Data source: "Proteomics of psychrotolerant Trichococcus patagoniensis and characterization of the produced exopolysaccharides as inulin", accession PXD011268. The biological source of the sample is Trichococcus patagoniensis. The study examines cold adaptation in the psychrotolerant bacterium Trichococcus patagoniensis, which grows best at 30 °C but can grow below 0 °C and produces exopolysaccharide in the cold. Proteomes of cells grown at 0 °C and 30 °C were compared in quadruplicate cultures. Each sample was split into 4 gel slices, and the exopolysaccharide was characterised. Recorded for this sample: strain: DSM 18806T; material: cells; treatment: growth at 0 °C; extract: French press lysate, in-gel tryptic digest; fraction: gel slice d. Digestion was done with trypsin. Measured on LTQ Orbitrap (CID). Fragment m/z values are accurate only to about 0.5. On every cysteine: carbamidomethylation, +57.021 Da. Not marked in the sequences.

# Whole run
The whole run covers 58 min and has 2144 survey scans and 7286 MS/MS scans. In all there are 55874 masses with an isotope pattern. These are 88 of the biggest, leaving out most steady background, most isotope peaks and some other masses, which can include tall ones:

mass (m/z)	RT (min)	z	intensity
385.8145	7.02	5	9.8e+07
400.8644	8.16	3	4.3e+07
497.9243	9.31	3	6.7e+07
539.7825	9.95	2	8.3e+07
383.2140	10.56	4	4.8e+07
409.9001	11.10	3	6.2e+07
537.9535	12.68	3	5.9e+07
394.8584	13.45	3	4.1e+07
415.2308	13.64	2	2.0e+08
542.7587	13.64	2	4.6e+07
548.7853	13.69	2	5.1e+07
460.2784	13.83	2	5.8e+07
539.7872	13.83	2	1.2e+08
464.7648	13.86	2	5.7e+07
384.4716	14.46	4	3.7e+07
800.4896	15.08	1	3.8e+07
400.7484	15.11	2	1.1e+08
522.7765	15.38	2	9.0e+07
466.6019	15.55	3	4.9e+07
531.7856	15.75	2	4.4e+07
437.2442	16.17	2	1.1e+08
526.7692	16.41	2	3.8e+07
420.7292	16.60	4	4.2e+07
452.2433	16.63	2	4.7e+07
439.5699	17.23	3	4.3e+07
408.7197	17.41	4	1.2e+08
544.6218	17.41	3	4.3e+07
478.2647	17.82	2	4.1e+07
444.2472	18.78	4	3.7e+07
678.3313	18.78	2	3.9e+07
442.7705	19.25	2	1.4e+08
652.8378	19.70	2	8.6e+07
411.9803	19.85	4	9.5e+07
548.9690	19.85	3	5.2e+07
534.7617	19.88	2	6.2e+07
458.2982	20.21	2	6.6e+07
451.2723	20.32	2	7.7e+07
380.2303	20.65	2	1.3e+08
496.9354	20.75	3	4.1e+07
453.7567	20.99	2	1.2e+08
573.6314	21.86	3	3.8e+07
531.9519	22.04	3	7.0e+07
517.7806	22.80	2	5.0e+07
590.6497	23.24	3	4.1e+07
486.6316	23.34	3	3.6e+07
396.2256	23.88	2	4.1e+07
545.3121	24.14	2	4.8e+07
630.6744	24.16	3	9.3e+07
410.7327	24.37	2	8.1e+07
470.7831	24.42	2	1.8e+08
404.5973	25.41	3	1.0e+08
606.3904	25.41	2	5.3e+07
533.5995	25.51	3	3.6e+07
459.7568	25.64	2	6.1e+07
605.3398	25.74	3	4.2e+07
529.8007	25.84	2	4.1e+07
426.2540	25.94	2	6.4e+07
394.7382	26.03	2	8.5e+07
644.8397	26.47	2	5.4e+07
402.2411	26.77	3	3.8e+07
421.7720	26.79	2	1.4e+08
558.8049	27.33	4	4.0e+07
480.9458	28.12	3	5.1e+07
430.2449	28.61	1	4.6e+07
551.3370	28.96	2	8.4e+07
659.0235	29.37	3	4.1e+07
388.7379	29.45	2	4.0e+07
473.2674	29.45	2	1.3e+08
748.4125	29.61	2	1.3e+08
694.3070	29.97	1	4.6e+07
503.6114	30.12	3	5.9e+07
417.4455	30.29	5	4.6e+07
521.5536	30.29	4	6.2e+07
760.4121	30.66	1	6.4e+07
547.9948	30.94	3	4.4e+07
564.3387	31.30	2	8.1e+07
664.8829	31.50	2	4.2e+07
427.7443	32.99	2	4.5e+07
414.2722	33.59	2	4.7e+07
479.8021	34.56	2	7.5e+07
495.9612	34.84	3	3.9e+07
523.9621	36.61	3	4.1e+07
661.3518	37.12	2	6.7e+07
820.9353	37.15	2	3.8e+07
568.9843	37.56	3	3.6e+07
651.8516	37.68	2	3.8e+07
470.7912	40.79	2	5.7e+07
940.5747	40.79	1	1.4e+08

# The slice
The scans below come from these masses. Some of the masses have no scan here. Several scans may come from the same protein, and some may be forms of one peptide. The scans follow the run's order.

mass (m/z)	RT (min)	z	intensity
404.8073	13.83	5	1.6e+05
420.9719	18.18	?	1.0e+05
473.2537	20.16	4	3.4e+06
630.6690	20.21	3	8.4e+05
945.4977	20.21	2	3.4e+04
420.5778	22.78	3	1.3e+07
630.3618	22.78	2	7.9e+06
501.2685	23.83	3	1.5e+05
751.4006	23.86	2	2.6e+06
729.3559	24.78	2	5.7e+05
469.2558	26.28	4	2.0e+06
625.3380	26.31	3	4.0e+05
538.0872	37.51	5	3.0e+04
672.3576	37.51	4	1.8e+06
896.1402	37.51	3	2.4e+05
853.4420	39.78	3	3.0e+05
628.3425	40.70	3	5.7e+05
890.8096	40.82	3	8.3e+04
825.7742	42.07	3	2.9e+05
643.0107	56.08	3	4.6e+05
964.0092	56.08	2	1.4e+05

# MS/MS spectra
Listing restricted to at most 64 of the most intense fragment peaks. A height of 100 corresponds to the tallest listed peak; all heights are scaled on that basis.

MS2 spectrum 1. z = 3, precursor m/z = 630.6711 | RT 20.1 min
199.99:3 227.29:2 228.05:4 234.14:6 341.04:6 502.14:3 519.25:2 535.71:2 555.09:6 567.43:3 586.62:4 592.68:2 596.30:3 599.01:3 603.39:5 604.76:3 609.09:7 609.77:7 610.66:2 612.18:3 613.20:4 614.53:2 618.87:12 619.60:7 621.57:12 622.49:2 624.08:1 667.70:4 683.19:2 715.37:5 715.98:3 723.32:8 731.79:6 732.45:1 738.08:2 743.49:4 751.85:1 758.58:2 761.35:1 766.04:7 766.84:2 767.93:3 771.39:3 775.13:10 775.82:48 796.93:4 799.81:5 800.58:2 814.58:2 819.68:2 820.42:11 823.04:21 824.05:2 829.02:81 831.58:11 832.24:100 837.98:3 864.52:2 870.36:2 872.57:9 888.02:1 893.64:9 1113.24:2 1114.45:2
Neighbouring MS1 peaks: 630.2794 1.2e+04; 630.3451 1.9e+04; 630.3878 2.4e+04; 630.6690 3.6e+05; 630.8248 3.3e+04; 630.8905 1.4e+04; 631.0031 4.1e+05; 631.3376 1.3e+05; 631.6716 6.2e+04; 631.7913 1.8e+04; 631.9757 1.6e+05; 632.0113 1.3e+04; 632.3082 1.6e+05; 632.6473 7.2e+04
Possible peptides:
#1 NLLSQQGIM(+15.99)KKFHDSK (99%)
Peak annotations: 832.24 -> y14(2+) | 829.02 -> b14(2+) | 775.82 -> y13(2+) | 823.04 -> y14-18(2+) | 820.42 -> b14-17(2+) or b14-18(2+) | 872.57 -> b15(2+) | 234.14 -> y2 | 731.79 -> y12(2+) | 228.05 -> b2 | 771.39 -> b13(2+)

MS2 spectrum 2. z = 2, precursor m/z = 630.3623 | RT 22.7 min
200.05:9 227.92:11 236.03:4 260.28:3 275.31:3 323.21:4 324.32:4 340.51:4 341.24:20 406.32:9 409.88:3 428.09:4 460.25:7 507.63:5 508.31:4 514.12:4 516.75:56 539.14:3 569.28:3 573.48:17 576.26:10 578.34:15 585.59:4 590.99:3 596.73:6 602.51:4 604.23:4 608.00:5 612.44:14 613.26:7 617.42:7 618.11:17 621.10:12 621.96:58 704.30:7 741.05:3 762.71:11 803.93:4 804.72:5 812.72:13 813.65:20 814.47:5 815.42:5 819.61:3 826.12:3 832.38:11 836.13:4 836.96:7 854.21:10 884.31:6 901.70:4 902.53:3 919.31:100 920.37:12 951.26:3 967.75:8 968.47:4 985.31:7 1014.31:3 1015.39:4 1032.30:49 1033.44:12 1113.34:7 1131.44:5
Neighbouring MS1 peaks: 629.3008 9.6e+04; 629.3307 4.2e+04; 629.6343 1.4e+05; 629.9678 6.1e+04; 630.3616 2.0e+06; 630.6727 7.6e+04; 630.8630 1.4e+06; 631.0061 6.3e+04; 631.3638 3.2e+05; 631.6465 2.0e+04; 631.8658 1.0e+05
Against scan 1, the neutral mass is about 630.28 Da lighter. The peaks in common include scan 1's b2. Shifted by that mass, divided by the ion's charge: that scan's y13(2+) to 460.25 (y8(2+) here), y14(2+) to 516.75 (y9(2+) here).
Possible peptides:
#1 NLLSQQGIMKK (99%)
Peak annotations: 919.31 -> y8 | 516.75 -> y9(2+) | 1032.30 -> y9 | 341.24 -> b3 | 573.48 -> y10(2+) | 621.10 -> parent-18(2+) | 920.37 -> y8+i | 1033.44 -> y9+i | 227.92 -> b2 | 832.38 -> y7 | 854.21 -> b8 | 576.26 -> y5 | 406.32 -> y3 | 200.05 -> a2 | 704.30 -> y6 | 985.31 -> b9 | 460.25 -> y8(2+) | 815.42 -> y7-17 | 968.47 -> b9-17 | 428.09 -> b4 | 1015.39 -> y9-17 | 323.21 -> b3-18 | 539.14 -> b5-17

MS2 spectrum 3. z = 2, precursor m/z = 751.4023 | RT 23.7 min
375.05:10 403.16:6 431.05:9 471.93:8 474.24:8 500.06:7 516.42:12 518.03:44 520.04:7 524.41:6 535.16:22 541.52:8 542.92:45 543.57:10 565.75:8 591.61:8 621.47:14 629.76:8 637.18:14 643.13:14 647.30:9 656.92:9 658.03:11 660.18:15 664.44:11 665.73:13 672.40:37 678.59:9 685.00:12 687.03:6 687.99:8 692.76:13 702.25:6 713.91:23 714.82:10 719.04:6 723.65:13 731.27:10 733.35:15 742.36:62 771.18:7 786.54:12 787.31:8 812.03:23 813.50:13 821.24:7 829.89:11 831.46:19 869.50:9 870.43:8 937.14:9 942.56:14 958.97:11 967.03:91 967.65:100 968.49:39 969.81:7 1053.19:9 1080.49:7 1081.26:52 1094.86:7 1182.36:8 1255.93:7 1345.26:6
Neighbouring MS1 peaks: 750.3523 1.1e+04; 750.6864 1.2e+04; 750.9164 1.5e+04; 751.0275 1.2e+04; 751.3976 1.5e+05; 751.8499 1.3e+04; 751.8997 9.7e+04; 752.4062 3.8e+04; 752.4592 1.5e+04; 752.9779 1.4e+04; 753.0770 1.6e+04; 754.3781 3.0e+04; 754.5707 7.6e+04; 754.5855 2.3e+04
Possible peptides:
#1 VGTYNPVVEPAEVK (99%)
Peak annotations: 967.65 -> y9 | 742.36 -> parent-18(2+) | 1081.26 -> y10 | 542.92 -> y5 | 518.03 -> b5-17 | 968.49 -> y9+i | 672.40 -> y6 | 535.16 -> b5 | 375.05 -> y3 | 731.27 -> b7 | 541.52 -> y10(2+) | 771.18 -> y7 | 403.16 -> b4-18

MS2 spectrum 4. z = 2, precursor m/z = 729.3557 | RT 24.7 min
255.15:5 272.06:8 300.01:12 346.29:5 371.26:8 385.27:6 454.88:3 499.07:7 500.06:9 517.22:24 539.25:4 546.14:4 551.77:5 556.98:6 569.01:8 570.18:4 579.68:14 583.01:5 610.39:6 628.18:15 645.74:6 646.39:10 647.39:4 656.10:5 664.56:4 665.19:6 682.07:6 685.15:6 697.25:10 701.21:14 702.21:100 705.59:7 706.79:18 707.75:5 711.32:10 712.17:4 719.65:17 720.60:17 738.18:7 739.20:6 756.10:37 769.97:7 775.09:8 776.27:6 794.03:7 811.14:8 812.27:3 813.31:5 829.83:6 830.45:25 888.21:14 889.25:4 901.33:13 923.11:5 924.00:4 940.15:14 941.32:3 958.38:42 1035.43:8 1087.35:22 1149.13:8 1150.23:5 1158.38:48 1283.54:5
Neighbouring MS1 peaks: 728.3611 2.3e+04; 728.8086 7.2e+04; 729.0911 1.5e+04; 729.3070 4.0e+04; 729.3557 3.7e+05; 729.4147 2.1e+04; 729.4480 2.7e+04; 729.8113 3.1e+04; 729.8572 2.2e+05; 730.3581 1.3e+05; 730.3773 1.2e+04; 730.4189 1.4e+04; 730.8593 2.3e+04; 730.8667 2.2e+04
Possible peptides:
#1 WLAEGAQPSDT(+27.99)VR (50%)
#2 WLAEGAQPS(+27.99)DTVR (35%)
Peak annotations, assuming the first: 702.21 -> y6 | 1158.38 -> y11 | 958.38 -> y9 | 756.10 -> b7 | 830.45 -> y7 | 1087.35 -> y10 | 628.18 -> b6 | 579.68 -> y11(2+) | 901.33 -> y8 | 300.01 -> b2 | 500.06 -> b4 | 272.06 -> a2 | 738.18 -> b7-18 | 685.15 -> y6-17 | 1283.54 -> b12 | 813.31 -> y7-17 | 539.25 -> b5-18

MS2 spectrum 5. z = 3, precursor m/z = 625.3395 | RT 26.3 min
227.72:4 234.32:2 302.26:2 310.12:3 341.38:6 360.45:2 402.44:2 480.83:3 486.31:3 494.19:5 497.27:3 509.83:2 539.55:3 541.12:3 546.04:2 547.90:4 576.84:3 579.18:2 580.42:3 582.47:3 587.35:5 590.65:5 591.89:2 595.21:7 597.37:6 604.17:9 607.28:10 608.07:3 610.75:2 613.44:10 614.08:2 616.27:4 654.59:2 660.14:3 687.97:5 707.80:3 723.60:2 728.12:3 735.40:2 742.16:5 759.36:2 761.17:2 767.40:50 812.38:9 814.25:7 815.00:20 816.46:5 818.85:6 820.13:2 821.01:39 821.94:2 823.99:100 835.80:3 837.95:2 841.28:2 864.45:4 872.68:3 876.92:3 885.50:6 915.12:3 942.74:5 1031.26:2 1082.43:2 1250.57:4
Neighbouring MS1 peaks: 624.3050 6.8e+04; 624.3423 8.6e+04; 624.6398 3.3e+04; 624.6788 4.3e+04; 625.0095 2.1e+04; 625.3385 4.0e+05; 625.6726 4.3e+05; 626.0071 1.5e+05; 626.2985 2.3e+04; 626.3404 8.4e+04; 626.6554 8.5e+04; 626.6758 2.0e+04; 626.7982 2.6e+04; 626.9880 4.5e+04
Against scan 1, the neutral mass is about 15.99 Da lighter. Moved by the same mass, divided by the ion's charge: that scan's b14(2+) to 821.01, b15(2+) to 864.45, y13(2+) to 767.40, y14(2+) to 823.99.
Possible peptides:
#1 NLLSQQGIMKKFHDSK (99%)
Peak annotations: 823.99 -> y14(2+) | 767.40 -> y13(2+) | 821.01 -> b14(2+) | 815.00 -> y14-18(2+) | 812.38 -> b14-17(2+) or b14-18(2+) | 864.45 -> b15(2+) | 616.27 -> y5-17 | 486.31 -> y4

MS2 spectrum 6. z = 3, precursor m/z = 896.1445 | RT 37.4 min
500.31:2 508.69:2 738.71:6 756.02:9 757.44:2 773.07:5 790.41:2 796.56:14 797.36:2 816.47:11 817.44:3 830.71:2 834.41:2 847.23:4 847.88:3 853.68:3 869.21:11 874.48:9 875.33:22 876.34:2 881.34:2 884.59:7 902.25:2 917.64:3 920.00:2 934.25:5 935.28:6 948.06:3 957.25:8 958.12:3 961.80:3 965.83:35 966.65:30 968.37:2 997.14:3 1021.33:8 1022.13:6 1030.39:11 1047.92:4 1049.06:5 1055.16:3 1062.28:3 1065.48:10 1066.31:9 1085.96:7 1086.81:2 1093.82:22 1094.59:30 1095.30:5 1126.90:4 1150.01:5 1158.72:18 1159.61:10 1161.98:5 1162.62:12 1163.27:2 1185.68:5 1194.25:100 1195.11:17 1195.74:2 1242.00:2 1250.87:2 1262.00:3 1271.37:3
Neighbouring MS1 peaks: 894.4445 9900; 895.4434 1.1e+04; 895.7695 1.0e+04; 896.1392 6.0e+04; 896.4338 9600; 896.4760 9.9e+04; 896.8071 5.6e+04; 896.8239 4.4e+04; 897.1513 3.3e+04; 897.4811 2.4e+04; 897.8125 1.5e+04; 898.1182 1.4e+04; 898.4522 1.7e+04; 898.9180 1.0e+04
Possible peptides:
#1 WLAEGAQPSDTVRNLLSQQGIM(+15.99)KK (99%)
Peak annotations: 1194.25 -> y22(2+) | 965.83 -> y17(2+) | 1158.72 -> y21(2+) | 796.56 -> y22(3+) | 1030.39 -> y18(2+) | 816.47 -> y14(2+) | 1065.48 -> y19(2+) | 957.25 -> y17-18(2+) | 1021.33 -> y18-18(2+) | 500.31 -> b4

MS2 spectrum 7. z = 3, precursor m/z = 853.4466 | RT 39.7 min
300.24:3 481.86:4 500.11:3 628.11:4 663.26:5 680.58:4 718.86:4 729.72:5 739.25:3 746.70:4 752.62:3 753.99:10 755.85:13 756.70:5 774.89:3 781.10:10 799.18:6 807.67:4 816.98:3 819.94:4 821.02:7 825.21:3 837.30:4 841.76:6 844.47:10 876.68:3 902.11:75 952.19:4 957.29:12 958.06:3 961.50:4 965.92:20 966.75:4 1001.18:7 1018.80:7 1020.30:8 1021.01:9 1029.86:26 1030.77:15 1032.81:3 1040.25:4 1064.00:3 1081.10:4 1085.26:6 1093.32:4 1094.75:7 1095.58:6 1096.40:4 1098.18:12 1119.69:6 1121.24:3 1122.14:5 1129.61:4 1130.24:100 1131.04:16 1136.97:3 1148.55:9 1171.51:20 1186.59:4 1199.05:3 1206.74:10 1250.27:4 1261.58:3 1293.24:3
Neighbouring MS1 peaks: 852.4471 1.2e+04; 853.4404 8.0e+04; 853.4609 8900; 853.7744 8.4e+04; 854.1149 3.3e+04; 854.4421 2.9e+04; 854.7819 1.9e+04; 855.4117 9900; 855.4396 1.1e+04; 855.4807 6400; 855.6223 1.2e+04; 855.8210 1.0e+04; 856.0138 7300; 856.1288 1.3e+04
Against scan 6, the neutral mass is about 128.09 Da lighter. Shared peaks include scan 6's b4. Moved by the same mass, divided by the ion's charge: scan 6's y14(2+) to 752.62 (y13(2+) here), y17(2+) to 902.11 (y16(2+) here), y18(2+) to 965.92 (y17(2+) here), y21(2+) to 1094.75 (y20(2+) here), y22(2+) to 1130.24 (y21(2+) here).
Possible peptides:
#1 WLAEGAQPSDTVRNLLSQQGIM(+15.99)K (99%)
Peak annotations: 1130.24 -> y21(2+) | 902.11 -> y16(2+) | 1029.86 -> y19(2+) | 965.92 -> y17(2+) | 957.29 -> y17-18(2+) | 844.47 -> y15-18(2+) | 753.99 -> y21(3+) | 1206.74 -> b22(2+) | 1021.01 -> y19-18(2+) | 1094.75 -> y20(2+) | 1186.59 -> y22(2+) | 1129.61 -> y10-18 | 819.94 -> b15(2+) | 752.62 -> y13(2+) | 500.11 -> b4 | 876.68 -> b16(2+) | 300.24 -> b2

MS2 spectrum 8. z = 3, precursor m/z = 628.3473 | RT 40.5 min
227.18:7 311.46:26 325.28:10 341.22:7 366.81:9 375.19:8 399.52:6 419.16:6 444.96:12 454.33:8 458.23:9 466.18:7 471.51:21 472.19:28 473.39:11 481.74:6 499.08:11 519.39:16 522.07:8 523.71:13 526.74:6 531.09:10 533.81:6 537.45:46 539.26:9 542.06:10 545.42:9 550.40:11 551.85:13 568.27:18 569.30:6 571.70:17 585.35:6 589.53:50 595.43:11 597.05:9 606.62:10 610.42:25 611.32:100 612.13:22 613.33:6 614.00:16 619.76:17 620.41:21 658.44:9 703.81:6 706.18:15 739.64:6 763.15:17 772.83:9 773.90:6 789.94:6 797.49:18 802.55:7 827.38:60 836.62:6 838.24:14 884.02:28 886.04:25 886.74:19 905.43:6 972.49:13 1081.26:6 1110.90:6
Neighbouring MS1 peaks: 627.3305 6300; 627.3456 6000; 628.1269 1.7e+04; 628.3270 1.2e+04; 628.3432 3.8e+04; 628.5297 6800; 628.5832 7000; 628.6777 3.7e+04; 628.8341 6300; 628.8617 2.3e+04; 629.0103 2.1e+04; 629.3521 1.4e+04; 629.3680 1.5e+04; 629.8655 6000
Possible peptides: unknown

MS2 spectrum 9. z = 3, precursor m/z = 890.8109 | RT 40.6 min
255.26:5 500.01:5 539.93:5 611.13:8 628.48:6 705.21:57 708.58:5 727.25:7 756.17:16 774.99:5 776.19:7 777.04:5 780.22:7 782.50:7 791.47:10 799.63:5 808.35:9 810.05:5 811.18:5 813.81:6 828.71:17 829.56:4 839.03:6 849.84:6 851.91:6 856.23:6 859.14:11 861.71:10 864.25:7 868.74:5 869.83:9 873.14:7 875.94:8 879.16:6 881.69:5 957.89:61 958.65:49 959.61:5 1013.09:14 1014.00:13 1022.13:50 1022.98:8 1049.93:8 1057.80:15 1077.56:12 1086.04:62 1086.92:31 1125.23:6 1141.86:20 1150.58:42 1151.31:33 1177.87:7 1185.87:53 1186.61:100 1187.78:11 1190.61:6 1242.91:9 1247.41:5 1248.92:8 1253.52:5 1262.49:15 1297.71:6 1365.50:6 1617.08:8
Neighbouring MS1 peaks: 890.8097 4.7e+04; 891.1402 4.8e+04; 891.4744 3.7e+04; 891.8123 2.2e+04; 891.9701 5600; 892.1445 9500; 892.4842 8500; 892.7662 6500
Against scan 6, this peptide measures about 16.00 Da lighter. Moved by the same mass, divided by the ion's charge: scan 6's y14(2+) to 808.35, y17(2+) to 957.89, y18(2+) to 1022.13, y19(2+) to 1057.80, y21(2+) to 1150.58.
Possible peptides:
#1 WLAEGAQPSDTVRNLLSQQGIMKK (90%)
Peak annotations: 1186.61 -> y22(2+) | 1086.04 -> y20(2+) | 957.89 -> y17(2+) | 1022.13 -> y18(2+) | 1150.58 -> y21(2+) | 1141.86 -> y21-18(2+) | 756.17 -> b7 | 1057.80 -> y19(2+) | 1262.49 -> b23(2+) | 1013.09 -> y18-18(2+) | 1077.56 -> y20-17(2+) or y20-18(2+) | 791.47 -> y22(3+) | 808.35 -> y14(2+) | 1242.91 -> y23(2+) | 799.63 -> y14-18(2+) | 708.58 -> y12(2+)

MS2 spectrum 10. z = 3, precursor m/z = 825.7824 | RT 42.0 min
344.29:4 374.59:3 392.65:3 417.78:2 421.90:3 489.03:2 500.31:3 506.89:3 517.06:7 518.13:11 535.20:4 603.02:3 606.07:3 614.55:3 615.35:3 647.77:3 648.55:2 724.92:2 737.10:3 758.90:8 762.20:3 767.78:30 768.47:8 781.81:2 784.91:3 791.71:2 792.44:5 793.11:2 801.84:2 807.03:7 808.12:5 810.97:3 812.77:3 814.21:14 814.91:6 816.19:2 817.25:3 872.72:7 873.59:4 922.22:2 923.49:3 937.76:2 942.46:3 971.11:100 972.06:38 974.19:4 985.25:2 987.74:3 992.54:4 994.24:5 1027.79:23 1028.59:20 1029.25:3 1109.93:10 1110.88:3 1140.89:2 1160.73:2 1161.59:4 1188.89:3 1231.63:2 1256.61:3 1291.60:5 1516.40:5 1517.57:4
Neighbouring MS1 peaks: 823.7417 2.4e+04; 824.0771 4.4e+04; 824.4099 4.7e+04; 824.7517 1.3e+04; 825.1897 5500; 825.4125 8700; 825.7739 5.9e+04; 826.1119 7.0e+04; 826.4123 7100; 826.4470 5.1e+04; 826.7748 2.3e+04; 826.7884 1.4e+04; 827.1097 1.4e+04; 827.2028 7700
Possible peptides:
#1 VGTYNPVVEPAEVKFDEELVLK (99%)
Peak annotations: 971.11 -> y17(2+) | 767.78 -> y20-18(3+) | 1027.79 -> y18(2+) | 814.21 -> y14-18(2+) | 518.13 -> b5-17 | 1109.93 -> y19(2+) | 758.90 -> y13(2+) | 992.54 -> y8 | 535.20 -> b5 | 1256.61 -> b12 | 942.46 -> b9-17

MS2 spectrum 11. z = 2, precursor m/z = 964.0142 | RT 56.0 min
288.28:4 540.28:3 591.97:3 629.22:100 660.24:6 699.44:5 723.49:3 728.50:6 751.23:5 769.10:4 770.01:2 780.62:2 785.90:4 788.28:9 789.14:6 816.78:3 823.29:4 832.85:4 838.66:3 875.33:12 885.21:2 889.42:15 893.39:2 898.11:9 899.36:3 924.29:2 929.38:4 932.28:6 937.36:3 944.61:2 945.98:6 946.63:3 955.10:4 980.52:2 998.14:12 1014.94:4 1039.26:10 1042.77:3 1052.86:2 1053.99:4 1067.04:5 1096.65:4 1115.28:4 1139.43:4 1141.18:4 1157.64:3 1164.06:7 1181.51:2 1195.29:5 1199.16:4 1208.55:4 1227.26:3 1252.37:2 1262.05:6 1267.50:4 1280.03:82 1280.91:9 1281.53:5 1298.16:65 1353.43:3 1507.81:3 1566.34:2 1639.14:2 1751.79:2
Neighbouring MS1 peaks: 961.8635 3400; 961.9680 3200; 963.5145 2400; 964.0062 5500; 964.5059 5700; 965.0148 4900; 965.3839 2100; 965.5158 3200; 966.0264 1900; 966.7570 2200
Possible peptides:
#1 TIEELLADLNSVPEDIR (90%)
Peak annotations: 629.22 -> y5 | 728.50 -> y6 | 699.44 -> b6 | 1281.53 -> b12-17 | 288.28 -> y2 | 955.10 -> parent-18(2+) | 929.38 -> y8 | 1139.43 -> y10-18 | 1507.81 -> b14-17 | 1157.64 -> y10 | 1181.51 -> b11-18 | 980.52 -> b9-18

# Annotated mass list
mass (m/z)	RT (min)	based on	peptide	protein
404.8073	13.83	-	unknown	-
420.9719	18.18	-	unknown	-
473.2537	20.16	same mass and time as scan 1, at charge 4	NLLSQQGIM(+15.99)KKFHDSK	rpsP
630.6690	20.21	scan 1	NLLSQQGIM(+15.99)KKFHDSK	rpsP
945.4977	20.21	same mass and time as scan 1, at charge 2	NLLSQQGIM(+15.99)KKFHDSK	rpsP
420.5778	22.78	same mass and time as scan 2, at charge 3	NLLSQQGIMKK	rpsP
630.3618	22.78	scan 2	NLLSQQGIMKK	rpsP
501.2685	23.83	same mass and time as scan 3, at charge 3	VGTYNPVVEPAEVK	rpsP
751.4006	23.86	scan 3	VGTYNPVVEPAEVK	rpsP
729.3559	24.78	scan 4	WLAEGAQPSDT(+27.99)VR (site uncertain)	rpsP
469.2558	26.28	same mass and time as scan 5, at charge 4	NLLSQQGIMKKFHDSK	rpsP
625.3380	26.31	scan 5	NLLSQQGIMKKFHDSK	rpsP
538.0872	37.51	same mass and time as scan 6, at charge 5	WLAEGAQPSDTVRNLLSQQGIM(+15.99)KK	rpsP
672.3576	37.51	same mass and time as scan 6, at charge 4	WLAEGAQPSDTVRNLLSQQGIM(+15.99)KK	rpsP
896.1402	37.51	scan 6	WLAEGAQPSDTVRNLLSQQGIM(+15.99)KK	rpsP
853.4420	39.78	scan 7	WLAEGAQPSDTVRNLLSQQGIM(+15.99)K	rpsP
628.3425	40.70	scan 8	unknown	-
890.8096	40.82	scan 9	WLAEGAQPSDTVRNLLSQQGIMKK	rpsP
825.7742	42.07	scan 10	VGTYNPVVEPAEVKFDEELVLK	rpsP
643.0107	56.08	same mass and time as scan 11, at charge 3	TIEELLADLNSVPEDIR	Superoxide dismutase (A0A2T5ILD0)
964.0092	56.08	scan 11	TIEELLADLNSVPEDIR	Superoxide dismutase (A0A2T5ILD0)

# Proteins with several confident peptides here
- Scans 1, 2, 3, 4, 5, 6, 7, 9 and 10: 7 peptides of Small ribosomal subunit protein bS16 (rpsP, A0A2T5IAE5). These scans cover residues 37-87 of its 90 residues.